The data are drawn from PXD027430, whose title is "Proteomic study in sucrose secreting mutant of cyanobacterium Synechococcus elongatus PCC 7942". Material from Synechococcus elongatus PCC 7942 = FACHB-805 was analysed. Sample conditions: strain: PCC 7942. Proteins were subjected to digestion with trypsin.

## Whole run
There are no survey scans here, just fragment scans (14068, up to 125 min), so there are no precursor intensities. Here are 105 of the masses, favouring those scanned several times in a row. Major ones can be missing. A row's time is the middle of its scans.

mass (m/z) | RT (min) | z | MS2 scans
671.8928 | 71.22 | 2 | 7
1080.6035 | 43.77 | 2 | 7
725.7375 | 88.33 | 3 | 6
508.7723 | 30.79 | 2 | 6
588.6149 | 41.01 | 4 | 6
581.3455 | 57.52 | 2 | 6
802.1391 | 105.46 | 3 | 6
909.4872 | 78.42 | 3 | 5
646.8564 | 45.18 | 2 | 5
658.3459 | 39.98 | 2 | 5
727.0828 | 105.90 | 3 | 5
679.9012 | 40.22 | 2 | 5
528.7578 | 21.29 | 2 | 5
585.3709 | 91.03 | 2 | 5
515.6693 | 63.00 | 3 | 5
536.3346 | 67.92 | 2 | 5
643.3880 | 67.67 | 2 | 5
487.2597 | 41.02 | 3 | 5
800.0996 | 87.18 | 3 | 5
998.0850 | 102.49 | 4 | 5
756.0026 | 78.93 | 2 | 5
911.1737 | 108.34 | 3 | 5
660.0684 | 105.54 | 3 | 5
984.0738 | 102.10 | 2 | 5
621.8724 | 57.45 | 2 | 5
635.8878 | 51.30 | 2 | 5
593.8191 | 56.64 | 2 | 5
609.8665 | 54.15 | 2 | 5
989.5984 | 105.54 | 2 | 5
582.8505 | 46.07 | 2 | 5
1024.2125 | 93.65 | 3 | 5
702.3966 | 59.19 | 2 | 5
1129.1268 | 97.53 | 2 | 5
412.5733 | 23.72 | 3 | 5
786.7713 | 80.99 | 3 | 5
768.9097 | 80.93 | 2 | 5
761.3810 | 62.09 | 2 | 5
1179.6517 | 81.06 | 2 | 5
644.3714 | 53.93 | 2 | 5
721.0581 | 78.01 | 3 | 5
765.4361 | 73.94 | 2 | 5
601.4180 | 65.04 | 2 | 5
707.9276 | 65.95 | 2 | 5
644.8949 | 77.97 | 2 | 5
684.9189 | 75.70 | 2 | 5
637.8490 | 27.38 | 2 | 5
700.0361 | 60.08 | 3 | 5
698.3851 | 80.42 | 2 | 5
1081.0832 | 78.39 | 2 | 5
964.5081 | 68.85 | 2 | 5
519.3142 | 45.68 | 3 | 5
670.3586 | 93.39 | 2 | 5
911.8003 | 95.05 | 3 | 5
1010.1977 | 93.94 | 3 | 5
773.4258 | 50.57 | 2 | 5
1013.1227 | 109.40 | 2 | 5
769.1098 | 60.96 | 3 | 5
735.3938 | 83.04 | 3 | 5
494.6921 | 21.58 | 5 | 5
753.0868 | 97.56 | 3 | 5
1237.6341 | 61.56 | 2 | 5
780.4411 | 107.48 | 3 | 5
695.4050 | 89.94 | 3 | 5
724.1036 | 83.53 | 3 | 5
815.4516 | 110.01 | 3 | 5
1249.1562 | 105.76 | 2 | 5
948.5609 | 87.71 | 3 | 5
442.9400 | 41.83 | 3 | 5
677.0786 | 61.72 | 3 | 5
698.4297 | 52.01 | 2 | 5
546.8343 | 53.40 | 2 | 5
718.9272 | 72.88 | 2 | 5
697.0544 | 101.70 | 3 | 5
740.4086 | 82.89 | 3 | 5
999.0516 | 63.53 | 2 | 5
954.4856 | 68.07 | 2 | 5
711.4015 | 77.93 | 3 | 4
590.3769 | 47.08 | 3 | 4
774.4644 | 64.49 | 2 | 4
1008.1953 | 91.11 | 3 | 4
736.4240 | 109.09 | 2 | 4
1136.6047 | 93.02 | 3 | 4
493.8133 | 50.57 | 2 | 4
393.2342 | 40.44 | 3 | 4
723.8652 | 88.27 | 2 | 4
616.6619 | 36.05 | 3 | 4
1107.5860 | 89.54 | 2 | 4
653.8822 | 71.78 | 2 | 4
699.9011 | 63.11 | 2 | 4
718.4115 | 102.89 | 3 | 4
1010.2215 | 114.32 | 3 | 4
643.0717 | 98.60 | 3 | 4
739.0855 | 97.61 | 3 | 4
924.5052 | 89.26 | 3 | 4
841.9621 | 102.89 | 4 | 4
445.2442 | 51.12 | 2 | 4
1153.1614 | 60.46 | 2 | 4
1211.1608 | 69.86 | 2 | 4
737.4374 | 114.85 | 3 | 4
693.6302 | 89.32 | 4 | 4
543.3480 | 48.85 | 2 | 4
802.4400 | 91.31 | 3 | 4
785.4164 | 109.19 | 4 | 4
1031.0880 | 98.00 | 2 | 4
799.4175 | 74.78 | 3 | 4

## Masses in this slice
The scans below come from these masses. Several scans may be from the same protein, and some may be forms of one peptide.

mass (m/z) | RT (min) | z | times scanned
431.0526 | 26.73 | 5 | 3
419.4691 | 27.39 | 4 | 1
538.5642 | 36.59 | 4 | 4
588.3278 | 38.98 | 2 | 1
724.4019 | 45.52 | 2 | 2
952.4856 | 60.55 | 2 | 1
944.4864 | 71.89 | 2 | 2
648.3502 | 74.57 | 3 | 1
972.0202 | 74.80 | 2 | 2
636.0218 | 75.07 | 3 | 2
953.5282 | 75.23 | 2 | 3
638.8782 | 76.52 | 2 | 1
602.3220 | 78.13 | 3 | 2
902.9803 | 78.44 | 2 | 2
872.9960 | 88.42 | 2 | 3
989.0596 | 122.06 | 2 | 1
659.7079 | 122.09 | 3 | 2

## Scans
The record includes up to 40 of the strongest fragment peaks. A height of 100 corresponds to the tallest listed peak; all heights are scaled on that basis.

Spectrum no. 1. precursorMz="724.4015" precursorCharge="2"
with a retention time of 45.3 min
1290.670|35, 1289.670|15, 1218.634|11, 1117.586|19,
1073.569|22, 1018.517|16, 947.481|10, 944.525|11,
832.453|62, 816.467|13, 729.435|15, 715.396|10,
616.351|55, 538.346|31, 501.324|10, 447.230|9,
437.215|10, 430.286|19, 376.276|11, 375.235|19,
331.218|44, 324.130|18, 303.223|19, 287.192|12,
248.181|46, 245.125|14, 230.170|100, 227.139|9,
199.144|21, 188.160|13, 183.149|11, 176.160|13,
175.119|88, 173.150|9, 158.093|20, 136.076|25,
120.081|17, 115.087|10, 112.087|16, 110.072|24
Call: [TMT6plex]-TVADLSAGEISR
Probability: 99%
Source protein: YbjN domain-containing protein (Synpcc7942_1412, Q31NC7)
Peaks accounted for: 175.119 y1 | 375.235 y3 | 832.453 y8 | 947.481 y9 | 1018.517 y10 | 1117.586 y11 | 331.218 b1 | 430.286 b2 | 501.324 b3 | 616.351 b4 | 729.435 b5 | 816.467 b6 | 944.525 b8 | 1073.569 b9 | 158.093 y1-NH3 | 245.125 y2-NH3 | 303.223 a1 | 715.396 parent-H2O^2 | 112.087 Imm-R-NH3 | 230.170 cleaved tag

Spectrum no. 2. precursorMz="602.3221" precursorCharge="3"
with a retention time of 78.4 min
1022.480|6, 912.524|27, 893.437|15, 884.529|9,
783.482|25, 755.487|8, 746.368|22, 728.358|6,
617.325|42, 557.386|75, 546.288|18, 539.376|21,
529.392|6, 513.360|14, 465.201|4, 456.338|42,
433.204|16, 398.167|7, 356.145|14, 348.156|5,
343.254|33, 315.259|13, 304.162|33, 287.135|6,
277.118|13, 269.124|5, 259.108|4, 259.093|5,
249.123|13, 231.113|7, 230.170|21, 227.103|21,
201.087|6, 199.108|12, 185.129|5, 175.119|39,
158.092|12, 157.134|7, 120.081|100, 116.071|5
Call: [TMT6plex]-LLTPEEFEAIEER
Probability: 99%
Source protein: DUF3727 domain-containing protein (Synpcc7942_2397, Q31KJ2)
Peaks accounted for: 175.119 y1 | 304.162 y2 | 433.204 y3 | 546.288 y4 | 617.325 y5 | 746.368 y6 | 893.437 y7 | 1022.480 y8 | 343.254 b1 | 456.338 b2 | 557.386 b3 | 783.482 b5 | 912.524 b6 | 158.092 y1-NH3 | 287.135 y2-NH3 | 728.358 y6-H2O | 539.376 b3-H2O | 315.259 a1 | 529.392 a3 | 755.487 a5 | 884.529 a6 | 157.134 int AI-CO | 185.129 int AI | 199.108 int TP | 201.087 int EA | 227.103 int PE | 249.123 int EF-CO | 259.093 int EE | 259.108 int EF-H2O | 277.118 int EF | 348.156 int FEA | 356.145 int PEE | 120.081 Imm-F | 230.170 cleaved tag

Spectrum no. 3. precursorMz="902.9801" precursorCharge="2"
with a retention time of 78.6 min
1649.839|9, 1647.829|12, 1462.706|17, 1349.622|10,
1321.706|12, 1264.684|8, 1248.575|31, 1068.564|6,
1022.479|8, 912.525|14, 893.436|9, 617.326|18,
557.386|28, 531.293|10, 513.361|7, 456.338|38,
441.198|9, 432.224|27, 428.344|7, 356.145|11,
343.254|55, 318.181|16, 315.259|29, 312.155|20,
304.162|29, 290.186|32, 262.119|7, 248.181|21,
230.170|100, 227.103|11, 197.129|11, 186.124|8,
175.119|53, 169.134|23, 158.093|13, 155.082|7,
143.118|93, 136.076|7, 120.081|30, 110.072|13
The same neutral mass as scan 2, in a different charge state and at about the same time. The peaks in common include that scan's b2, b3, b6, y1, y2, y5, y7 and y8.
Call: [TMT6plex]-LLTPEEFEAIEER
Probability: 99%
Source protein: DUF3727 domain-containing protein (Synpcc7942_2397, Q31KJ2)
Peaks accounted for: 175.119 y1 | 304.162 y2 | 617.326 y5 | 893.436 y7 | 1022.479 y8 | 1248.575 y10 | 1349.622 y11 | 1462.706 y12 | 343.254 b1 | 456.338 b2 | 557.386 b3 | 912.525 b6 | 158.093 y1-NH3 | 315.259 a1 | 428.344 a2 | 227.103 int PE | 356.145 int PEE | 120.081 Imm-F | 230.170 cleaved tag

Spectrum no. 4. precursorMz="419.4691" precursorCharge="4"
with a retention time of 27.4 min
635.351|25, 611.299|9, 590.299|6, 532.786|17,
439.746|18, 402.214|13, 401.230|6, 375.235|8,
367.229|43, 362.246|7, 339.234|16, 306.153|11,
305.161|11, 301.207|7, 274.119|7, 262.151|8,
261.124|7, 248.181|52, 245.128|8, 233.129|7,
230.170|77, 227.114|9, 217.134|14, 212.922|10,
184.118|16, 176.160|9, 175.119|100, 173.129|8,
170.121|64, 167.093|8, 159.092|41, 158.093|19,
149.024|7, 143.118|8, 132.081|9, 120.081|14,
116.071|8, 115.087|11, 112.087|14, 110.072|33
Call: [TMT6plex]-HEDWSRPYLSR
Probability: 99%
Source protein: Gamma-glutamyl phosphate reductase (proA, Q31KZ6)
Peaks accounted for: 175.119 y1 | 262.151 y2 | 375.235 y3 | 635.351 y5 | 439.746 y7^2 | 532.786 y8^2 | 590.299 y9^2 | 367.229 b1 | 184.118 b1^2 | 611.299 b3 | 306.153 b3^2 | 158.093 y1-NH3 | 245.128 y2-NH3 | 339.234 a1 | 233.129 int PY-CO | 261.124 int PY | 274.119 int WS | 110.072 Imm-H | 112.087 Imm-R-NH3 | 159.092 Imm-W | 230.170 cleaved tag

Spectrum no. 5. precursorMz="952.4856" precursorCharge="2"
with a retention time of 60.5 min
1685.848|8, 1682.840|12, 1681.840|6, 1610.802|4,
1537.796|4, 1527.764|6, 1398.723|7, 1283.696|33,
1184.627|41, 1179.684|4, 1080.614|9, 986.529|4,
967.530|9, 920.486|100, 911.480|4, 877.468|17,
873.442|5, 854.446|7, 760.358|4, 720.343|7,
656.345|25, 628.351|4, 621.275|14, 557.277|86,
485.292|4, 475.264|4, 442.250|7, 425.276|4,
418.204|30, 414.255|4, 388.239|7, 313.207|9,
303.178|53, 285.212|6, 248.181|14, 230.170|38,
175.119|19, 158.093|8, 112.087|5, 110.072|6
Call: [TMT6plex]-M[Oxidation]EDVPTLLVQDDAGR
Probability: 99%
Source protein: DUF3727 domain-containing protein (Synpcc7942_2397, Q31KJ2)
Peaks accounted for: 175.119 y1 | 303.178 y3 | 418.204 y4 | 760.358 y7 | 873.442 y8 | 986.529 y9 | 1184.627 y11 | 1283.696 y12 | 1398.723 y13 | 1527.764 y14 | 621.275 b3 | 720.343 b4 | 158.093 y1-NH3 | 442.250 b2-CH4SO | 557.277 b3-CH4SO | 656.345 b4-CH4SO | 854.446 b6-CH4SO | 967.530 b7-CH4SO | 1080.614 b8-CH4SO | 1179.684 b9-CH4SO | 1537.796 b12-CH4SO | 920.486 parent-CH4SO^2 | 425.276 int PTLL | 112.087 Imm-R-NH3 | 230.170 cleaved tag

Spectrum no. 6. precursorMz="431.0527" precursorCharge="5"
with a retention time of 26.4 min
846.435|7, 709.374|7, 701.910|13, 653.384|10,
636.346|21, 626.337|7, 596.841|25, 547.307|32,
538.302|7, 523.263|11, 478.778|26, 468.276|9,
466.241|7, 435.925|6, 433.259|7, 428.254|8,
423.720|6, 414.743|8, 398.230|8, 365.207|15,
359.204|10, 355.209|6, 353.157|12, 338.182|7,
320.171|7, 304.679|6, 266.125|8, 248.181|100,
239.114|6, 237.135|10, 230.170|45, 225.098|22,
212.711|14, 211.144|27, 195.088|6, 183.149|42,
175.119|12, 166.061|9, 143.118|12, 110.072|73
Call: [TMT6plex]-HTLNQIDSVK[TMT6plex]VWPR
Probability: 60%
Source protein: Alpha-2-HS-glycoprotein (AHSG, P12763, Bos taurus), a common contaminant, if the peptide is right
Peaks accounted for: 175.119 y1 | 468.276 b2 | 110.072 Imm-H | 230.170 cleaved tag

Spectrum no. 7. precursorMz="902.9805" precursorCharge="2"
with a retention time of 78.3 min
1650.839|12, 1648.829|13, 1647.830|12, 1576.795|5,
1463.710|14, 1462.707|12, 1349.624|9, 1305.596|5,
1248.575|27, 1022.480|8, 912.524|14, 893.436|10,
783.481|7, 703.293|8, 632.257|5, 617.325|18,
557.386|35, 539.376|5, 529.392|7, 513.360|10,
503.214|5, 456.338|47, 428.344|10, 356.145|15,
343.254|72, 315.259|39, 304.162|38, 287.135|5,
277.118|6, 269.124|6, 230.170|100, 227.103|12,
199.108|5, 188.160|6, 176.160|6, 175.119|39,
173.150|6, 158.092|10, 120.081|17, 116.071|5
Same precursor as scan 3 and at about the same time. The peaks in common include that scan's y1, y2, y5, y7, y8, y10, y11 and y12.
Call: [TMT6plex]-LLTPEEFEAIEER
Probability: 99%
Source protein: DUF3727 domain-containing protein (Synpcc7942_2397, Q31KJ2)
Peaks accounted for: 175.119 y1 | 304.162 y2 | 617.325 y5 | 893.436 y7 | 1022.480 y8 | 1248.575 y10 | 1349.624 y11 | 1462.707 y12 | 343.254 b1 | 456.338 b2 | 557.386 b3 | 783.481 b5 | 912.524 b6 | 158.092 y1-NH3 | 287.135 y2-NH3 | 539.376 b3-H2O | 315.259 a1 | 428.344 a2 | 529.392 a3 | 199.108 int TP | 227.103 int PE | 277.118 int EF | 356.145 int PEE | 503.214 int PEEF | 632.257 int PEEFE | 703.293 int PEEFEA | 120.081 Imm-F | 230.170 cleaved tag | 1463.710 y12 iso1

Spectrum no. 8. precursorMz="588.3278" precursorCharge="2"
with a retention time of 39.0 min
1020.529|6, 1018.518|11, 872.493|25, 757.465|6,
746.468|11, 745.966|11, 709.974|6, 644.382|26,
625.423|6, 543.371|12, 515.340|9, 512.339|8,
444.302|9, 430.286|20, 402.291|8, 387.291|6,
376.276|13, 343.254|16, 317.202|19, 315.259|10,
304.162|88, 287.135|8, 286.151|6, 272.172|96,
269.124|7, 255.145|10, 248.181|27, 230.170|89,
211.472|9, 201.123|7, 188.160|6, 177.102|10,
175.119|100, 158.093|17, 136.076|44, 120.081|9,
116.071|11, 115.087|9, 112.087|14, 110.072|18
Call: [TMT6plex]-LTAELDER
Probability: 99%
Source protein: DUF3727 domain-containing protein (Synpcc7942_2397, Q31KJ2)
Peaks accounted for: 175.119 y1 | 304.162 y2 | 343.254 b1 | 444.302 b2 | 515.340 b3 | 644.382 b4 | 757.465 b5 | 872.493 b6 | 158.093 y1-NH3 | 286.151 y2-H2O | 287.135 y2-NH3 | 315.259 a1 | 112.087 Imm-R-NH3 | 230.170 cleaved tag

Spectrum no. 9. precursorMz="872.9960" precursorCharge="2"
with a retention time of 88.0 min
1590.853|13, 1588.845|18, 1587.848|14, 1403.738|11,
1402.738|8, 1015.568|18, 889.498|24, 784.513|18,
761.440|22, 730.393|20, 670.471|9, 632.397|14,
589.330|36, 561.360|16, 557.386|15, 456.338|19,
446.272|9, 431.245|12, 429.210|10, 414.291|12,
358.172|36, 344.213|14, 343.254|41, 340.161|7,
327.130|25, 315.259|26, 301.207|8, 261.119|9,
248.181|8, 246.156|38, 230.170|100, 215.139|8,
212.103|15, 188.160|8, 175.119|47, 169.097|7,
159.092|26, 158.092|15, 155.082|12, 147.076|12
Call: [TMT6plex]-LLTLNWADTLEAR
Probability: 99%
Source protein: YbjN domain-containing protein (Synpcc7942_1412, Q31NC7)
Peaks accounted for: 175.119 y1 | 246.156 y2 | 589.330 y5 | 1402.738 y12 | 343.254 b1 | 456.338 b2 | 557.386 b3 | 670.471 b4 | 784.513 b5 | 158.092 y1-NH3 | 358.172 y3-NH3 | 315.259 a1 | 215.139 int LT | 159.092 Imm-W | 230.170 cleaved tag | 1403.738 y12 iso1

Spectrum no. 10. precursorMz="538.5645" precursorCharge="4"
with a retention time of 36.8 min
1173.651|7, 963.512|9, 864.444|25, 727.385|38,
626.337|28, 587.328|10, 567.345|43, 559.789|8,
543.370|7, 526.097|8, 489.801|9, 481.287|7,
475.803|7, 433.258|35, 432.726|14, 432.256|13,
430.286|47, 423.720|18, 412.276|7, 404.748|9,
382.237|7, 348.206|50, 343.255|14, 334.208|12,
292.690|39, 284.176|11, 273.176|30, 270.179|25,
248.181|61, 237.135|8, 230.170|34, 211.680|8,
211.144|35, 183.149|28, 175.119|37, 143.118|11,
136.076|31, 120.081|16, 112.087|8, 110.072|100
Call: [TMT6plex]-HTLNQIDSVK[TMT6plex]VWPR
Probability: 50%
Source protein: Alpha-2-HS-glycoprotein (AHSG, P12763, Bos taurus), a common contaminant, if the peptide is right
Peaks accounted for: 175.119 y1 | 348.206 b4^2 | 110.072 Imm-H | 112.087 Imm-R-NH3 | 230.170 cleaved tag

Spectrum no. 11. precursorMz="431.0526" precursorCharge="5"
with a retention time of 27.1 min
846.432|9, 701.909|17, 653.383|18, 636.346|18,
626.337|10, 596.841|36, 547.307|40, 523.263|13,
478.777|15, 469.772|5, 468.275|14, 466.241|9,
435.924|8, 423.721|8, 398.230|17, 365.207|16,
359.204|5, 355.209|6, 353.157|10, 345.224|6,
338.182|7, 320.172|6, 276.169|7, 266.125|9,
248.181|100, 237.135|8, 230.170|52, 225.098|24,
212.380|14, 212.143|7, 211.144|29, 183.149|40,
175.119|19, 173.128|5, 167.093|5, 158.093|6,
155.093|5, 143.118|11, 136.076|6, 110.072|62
Call: [TMT6plex]-HTLNQIDSVK[TMT6plex]VWPR
Probability: 50%
Alternative assignments: [TMT6plex]-LRFLLDVGLDYLTLDR - 5%
The evidence is split between these peptides.
Source protein: Alpha-2-HS-glycoprotein (AHSG, P12763, Bos taurus), a common contaminant, if the peptide is right
Fragments explained for the leading candidate: 175.119 y1 | 468.275 b2 | 158.093 y1-NH3 | 110.072 Imm-H | 230.170 cleaved tag

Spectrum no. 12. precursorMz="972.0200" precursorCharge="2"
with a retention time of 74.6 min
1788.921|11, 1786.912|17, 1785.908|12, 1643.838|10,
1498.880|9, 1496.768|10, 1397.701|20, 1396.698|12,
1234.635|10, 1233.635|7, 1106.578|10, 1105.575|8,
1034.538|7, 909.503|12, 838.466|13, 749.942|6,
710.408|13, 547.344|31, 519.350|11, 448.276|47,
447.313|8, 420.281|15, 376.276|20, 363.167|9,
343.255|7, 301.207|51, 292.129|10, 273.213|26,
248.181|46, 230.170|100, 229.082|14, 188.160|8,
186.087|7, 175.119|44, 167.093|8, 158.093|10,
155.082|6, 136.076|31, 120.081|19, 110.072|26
Call: [TMT6plex]-AFVYQAYQAANQLAR
Probability: 99%
Source protein: Gamma-glutamyl phosphate reductase (proA, Q31KZ6)
Peaks accounted for: 175.119 y1 | 1034.538 y9 | 1105.575 y10 | 1233.635 y11 | 1396.698 y12 | 301.207 b1 | 448.276 b2 | 547.344 b3 | 710.408 b4 | 838.466 b5 | 909.503 b6 | 158.093 y1-NH3 | 273.213 a1 | 420.281 a2 | 519.350 a3 | 186.087 int AN | 292.129 int YQ | 363.167 int YQA | 120.081 Imm-F | 136.076 Imm-Y | 230.170 cleaved tag | 1106.578 y10 iso1 | 1234.635 y11 iso1 | 1397.701 y12 iso1

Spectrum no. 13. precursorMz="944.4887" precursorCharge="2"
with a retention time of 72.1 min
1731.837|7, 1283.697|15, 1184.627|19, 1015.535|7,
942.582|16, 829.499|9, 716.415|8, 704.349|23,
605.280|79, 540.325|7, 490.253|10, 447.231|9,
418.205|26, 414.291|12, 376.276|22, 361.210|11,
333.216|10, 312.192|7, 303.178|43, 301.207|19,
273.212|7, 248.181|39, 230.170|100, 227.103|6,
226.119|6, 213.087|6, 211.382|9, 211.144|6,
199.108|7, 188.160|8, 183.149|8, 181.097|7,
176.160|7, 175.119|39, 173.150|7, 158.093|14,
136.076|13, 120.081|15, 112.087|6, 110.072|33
Compared with scan 5, this peptide measures about 15.99 Da lighter. Shared peaks include scan 5's y1, y3, y4, y11 and y12. Moved by the same mass: scan 5's b3 to 605.280, b4 to 704.349.
Call: [TMT6plex]-MEDVPTLLVQDDAGR
Probability: 99%
Source protein: DUF3727 domain-containing protein (Synpcc7942_2397, Q31KJ2)
Peaks accounted for: 175.119 y1 | 303.178 y3 | 418.205 y4 | 1184.627 y11 | 1283.697 y12 | 361.210 b1 | 490.253 b2 | 605.280 b3 | 704.349 b4 | 1015.535 b7 | 158.093 y1-NH3 | 333.216 a1 | 181.097 int PT-H2O | 199.108 int PT | 312.192 int PTL | 112.087 Imm-R-NH3 | 230.170 cleaved tag

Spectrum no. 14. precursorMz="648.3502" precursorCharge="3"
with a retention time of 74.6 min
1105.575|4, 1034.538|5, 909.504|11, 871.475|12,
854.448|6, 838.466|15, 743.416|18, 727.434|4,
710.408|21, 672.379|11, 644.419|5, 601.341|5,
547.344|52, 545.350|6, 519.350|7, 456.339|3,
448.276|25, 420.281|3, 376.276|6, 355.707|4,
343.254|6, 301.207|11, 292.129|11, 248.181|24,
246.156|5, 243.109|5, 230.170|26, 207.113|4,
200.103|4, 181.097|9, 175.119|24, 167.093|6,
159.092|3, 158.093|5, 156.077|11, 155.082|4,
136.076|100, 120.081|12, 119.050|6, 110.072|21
The same neutral mass as scan 12, at another charge and at about the same time. Recurring here: that scan's b2, b3, b4, b5, b6, y1, y9 and y10.
Call: [TMT6plex]-AFVYQAYQAANQLAR
Probability: 99%
Source protein: Gamma-glutamyl phosphate reductase (proA, Q31KZ6)
Peaks accounted for: 175.119 y1 | 246.156 y2 | 601.341 y5 | 672.379 y6 | 743.416 y7 | 871.475 y8 | 1034.538 y9 | 1105.575 y10 | 301.207 b1 | 448.276 b2 | 547.344 b3 | 710.408 b4 | 838.466 b5 | 909.504 b6 | 158.093 y1-NH3 | 854.448 y8-NH3 | 420.281 a2 | 519.350 a3 | 200.103 int QA | 243.109 int NQ | 292.129 int YQ | 120.081 Imm-F | 136.076 Imm-Y | 230.170 cleaved tag

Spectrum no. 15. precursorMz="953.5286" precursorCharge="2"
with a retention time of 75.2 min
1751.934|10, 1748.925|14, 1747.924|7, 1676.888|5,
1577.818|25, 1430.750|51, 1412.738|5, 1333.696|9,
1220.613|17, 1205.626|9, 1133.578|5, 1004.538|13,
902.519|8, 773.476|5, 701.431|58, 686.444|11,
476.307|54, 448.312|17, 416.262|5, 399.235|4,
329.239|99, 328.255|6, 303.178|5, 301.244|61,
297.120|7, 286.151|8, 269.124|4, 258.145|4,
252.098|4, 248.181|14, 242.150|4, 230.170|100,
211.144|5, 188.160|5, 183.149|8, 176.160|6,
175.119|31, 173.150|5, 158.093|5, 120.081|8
Call: [TMT6plex]-VFPLSESTDATLLQR
Probability: 99%
Source protein: YbjN domain-containing protein (Synpcc7942_1412, Q31NC7)
Peaks accounted for: 175.119 y1 | 303.178 y2 | 416.262 y3 | 701.431 y6 | 1004.538 y9 | 1133.578 y10 | 1220.613 y11 | 1333.696 y12 | 1430.750 y13 | 1577.818 y14 | 329.239 b1 | 476.307 b2 | 686.444 b4 | 773.476 b5 | 902.519 b6 | 1205.626 b9 | 158.093 y1-NH3 | 286.151 y2-NH3 | 399.235 y3-NH3 | 1412.738 y13-H2O | 301.244 a1 | 448.312 a2 | 183.149 int PL-CO | 211.144 int PL | 242.150 int LQ | 120.081 Imm-F | 230.170 cleaved tag

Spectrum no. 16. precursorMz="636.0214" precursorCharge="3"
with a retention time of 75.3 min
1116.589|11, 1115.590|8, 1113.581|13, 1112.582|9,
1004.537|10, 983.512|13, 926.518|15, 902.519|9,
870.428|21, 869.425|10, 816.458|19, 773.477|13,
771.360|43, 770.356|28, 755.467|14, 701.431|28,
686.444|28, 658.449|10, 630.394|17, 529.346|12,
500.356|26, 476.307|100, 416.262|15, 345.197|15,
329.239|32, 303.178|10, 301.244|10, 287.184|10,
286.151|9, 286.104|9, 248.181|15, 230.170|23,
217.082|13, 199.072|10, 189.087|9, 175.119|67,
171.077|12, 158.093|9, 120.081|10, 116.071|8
The same neutral mass as scan 15, in a different charge state and at about the same time. Recurring here: scan 15's b4, b5, b6, y1, y2, y3, y6 and y9.
Call: [TMT6plex]-VFPLSESTDATLLQR
Probability: 99%
Source protein: YbjN domain-containing protein (Synpcc7942_1412, Q31NC7)
Peaks accounted for: 175.119 y1 | 303.178 y2 | 416.262 y3 | 529.346 y4 | 630.394 y5 | 701.431 y6 | 816.458 y7 | 1004.537 y9 | 329.239 b1 | 476.307 b2 | 686.444 b4 | 773.477 b5 | 902.519 b6 | 158.093 y1-NH3 | 286.151 y2-NH3 | 755.467 b5-H2O | 301.244 a1 | 658.449 a4 | 171.077 int ST-H2O | 189.087 int ST | 199.072 int SE-H2O | 217.082 int SE | 120.081 Imm-F | 230.170 cleaved tag

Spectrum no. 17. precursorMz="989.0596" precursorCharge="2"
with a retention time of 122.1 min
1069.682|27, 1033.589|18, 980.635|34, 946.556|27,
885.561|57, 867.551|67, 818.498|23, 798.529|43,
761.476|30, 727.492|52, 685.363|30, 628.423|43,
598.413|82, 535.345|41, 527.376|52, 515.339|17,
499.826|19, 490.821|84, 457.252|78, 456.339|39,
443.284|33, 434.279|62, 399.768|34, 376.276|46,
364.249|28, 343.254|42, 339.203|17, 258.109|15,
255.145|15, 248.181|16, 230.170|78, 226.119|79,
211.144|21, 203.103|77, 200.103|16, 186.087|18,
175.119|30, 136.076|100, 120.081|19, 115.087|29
Call: [TMT6plex]-AITLVASIAATYAEGLPS
Probability: 90%
Source protein: YbjN domain-containing protein (Synpcc7942_1412, Q31NC7)
Peaks accounted for: 203.103 y2 | 515.339 b3 | 628.423 b4 | 727.492 b5 | 798.529 b6 | 885.561 b7 | 1069.682 b9 | 867.551 b7-H2O | 980.635 b8-H2O | 258.109 int AEG | 136.076 Imm-Y | 230.170 cleaved tag

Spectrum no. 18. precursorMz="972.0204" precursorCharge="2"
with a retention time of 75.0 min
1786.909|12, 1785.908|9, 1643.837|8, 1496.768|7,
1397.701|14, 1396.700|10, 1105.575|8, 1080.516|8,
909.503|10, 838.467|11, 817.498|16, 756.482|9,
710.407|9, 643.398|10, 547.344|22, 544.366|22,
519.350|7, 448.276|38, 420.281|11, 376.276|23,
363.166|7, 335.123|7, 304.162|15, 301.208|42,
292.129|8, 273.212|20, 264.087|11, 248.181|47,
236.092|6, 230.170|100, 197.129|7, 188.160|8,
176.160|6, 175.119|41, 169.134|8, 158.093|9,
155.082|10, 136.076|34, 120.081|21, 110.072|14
The same precursor as scan 12 and at about the same time. The peaks in common include that scan's b2, b3, b4, b5, b6, y1, y10 and y12.
Call: [TMT6plex]-AFVYQAYQAANQLAR
Probability: 99%
Source protein: Gamma-glutamyl phosphate reductase (proA, Q31KZ6)
Peaks accounted for: 175.119 y1 | 1105.575 y10 | 1396.700 y12 | 301.208 b1 | 448.276 b2 | 547.344 b3 | 710.407 b4 | 838.467 b5 | 909.503 b6 | 158.093 y1-NH3 | 273.212 a1 | 420.281 a2 | 519.350 a3 | 292.129 int YQ | 363.166 int YQA | 120.081 Imm-F | 136.076 Imm-Y | 230.170 cleaved tag | 1397.701 y12 iso1

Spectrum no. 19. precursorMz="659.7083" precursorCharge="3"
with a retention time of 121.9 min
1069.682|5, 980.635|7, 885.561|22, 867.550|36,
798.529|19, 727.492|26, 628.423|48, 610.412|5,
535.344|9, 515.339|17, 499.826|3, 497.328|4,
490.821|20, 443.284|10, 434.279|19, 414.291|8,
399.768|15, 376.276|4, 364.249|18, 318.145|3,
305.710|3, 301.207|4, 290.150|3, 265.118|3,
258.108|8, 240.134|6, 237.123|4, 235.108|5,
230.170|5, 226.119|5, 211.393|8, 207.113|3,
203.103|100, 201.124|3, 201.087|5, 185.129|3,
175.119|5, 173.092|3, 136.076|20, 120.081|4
Same neutral mass as scan 17, in a different charge state and at about the same time. Recurring here: that scan's b3, b4, b5, b6, b7, b9 and y2.
Call: [TMT6plex]-AITLVASIAATYAEGLPS
Probability: 99%
Source protein: YbjN domain-containing protein (Synpcc7942_1412, Q31NC7)
Peaks accounted for: 203.103 y2 | 301.207 b1 | 414.291 b2 | 515.339 b3 | 628.423 b4 | 727.492 b5 | 798.529 b6 | 885.561 b7 | 1069.682 b9 | 497.328 b3-H2O | 610.412 b4-H2O | 867.550 b7-H2O | 980.635 b8-H2O | 173.092 int AT | 185.129 int IA | 201.087 int AE | 201.124 int SI | 207.113 int YA-CO | 235.108 int YA | 237.123 int TY-CO | 258.108 int AEG | 265.118 int TY | 136.076 Imm-Y | 230.170 cleaved tag

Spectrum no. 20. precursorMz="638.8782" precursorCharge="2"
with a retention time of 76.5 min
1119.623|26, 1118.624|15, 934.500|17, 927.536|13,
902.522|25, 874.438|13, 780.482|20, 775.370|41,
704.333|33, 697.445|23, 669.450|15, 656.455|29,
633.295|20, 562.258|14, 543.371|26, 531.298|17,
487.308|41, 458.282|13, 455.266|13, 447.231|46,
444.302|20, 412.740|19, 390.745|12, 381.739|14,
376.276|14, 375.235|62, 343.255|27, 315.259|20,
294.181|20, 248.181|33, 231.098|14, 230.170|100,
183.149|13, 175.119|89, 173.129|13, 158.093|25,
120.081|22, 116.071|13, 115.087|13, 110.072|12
Call: [TMT6plex]-LTVLMDSLR
Probability: 99%
Source protein: Gamma-glutamyl phosphate reductase (proA, Q31KZ6)
Peaks accounted for: 175.119 y1 | 375.235 y3 | 934.500 y8 | 343.255 b1 | 444.302 b2 | 543.371 b3 | 656.455 b4 | 902.522 b6 | 158.093 y1-NH3 | 315.259 a1 | 230.170 cleaved tag

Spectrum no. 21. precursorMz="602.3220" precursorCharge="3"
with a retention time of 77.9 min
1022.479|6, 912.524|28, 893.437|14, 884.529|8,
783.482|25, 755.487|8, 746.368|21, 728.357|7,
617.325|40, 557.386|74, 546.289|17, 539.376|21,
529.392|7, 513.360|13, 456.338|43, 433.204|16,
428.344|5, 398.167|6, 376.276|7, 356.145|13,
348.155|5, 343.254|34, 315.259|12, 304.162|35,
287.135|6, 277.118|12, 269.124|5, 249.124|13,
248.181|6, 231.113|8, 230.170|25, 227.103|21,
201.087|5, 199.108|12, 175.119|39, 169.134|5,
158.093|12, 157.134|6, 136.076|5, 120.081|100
The same precursor as scan 2. The peaks in common include that scan's y1, y2, y3, y4, y5, y6, y7 and y8.
Call: [TMT6plex]-LLTPEEFEAIEER
Probability: 99%
Source protein: DUF3727 domain-containing protein (Synpcc7942_2397, Q31KJ2)
Peaks accounted for: 175.119 y1 | 304.162 y2 | 433.204 y3 | 546.289 y4 | 617.325 y5 | 746.368 y6 | 893.437 y7 | 1022.479 y8 | 343.254 b1 | 456.338 b2 | 557.386 b3 | 783.482 b5 | 912.524 b6 | 158.093 y1-NH3 | 287.135 y2-NH3 | 728.357 y6-H2O | 539.376 b3-H2O | 315.259 a1 | 428.344 a2 | 529.392 a3 | 755.487 a5 | 884.529 a6 | 199.108 int TP | 201.087 int EA | 227.103 int PE | 249.124 int EF-CO | 277.118 int EF | 348.155 int FEA | 356.145 int PEE | 120.081 Imm-F | 230.170 cleaved tag

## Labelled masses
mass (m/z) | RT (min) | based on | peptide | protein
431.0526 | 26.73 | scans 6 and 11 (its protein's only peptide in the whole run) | [TMT6plex]-HTLNQIDSVK[TMT6plex]VWPR (uncertain) | AHSG of Bos taurus, a contaminant, if the peptide is right (rests on one peptide)
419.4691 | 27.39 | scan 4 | [TMT6plex]-HEDWSRPYLSR | proA
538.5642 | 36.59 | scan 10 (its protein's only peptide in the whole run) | [TMT6plex]-HTLNQIDSVK[TMT6plex]VWPR (uncertain) | AHSG of Bos taurus, a contaminant, if the peptide is right (rests on one peptide)
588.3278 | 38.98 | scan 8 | [TMT6plex]-LTAELDER | DUF3727 domain-containing protein (Q31KJ2)
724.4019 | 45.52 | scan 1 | [TMT6plex]-TVADLSAGEISR | YbjN domain-containing protein (Q31NC7)
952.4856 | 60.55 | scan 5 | [TMT6plex]-M[Oxidation]EDVPTLLVQDDAGR | DUF3727 domain-containing protein (Q31KJ2)
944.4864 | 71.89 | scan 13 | [TMT6plex]-MEDVPTLLVQDDAGR | DUF3727 domain-containing protein (Q31KJ2)
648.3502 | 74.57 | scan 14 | [TMT6plex]-AFVYQAYQAANQLAR | proA
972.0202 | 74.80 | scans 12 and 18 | [TMT6plex]-AFVYQAYQAANQLAR | proA
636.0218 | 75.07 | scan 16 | [TMT6plex]-VFPLSESTDATLLQR | YbjN domain-containing protein (Q31NC7)
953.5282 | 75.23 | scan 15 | [TMT6plex]-VFPLSESTDATLLQR | YbjN domain-containing protein (Q31NC7)
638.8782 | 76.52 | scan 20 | [TMT6plex]-LTVLMDSLR | proA
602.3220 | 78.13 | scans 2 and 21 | [TMT6plex]-LLTPEEFEAIEER | DUF3727 domain-containing protein (Q31KJ2)
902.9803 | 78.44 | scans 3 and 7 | [TMT6plex]-LLTPEEFEAIEER | DUF3727 domain-containing protein (Q31KJ2)
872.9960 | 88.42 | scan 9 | [TMT6plex]-LLTLNWADTLEAR | YbjN domain-containing protein (Q31NC7)
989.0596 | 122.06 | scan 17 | [TMT6plex]-AITLVASIAATYAEGLPS | YbjN domain-containing protein (Q31NC7)
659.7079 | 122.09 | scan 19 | [TMT6plex]-AITLVASIAATYAEGLPS | YbjN domain-containing protein (Q31NC7)

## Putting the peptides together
- Scans 1, 9, 15, 16, 17 and 19: 4 peptides of YbjN domain-containing protein (Synpcc7942_1412, Q31NC7). These scans cover residues 78-105 and 120-149 of its 149 residues.
- Scans 2, 3, 5, 7, 8, 13 and 21: 3 peptides of DUF3727 domain-containing protein (Synpcc7942_2397, Q31KJ2). These scans cover residues 1-15 and 153-173 of its 175 residues.
- Scans 4, 12, 14, 18 and 20: 3 peptides of Gamma-glutamyl phosphate reductase (proA, Q31KZ6). These scans cover residues 7-21, 274-282 and 306-316 of its 414 residues.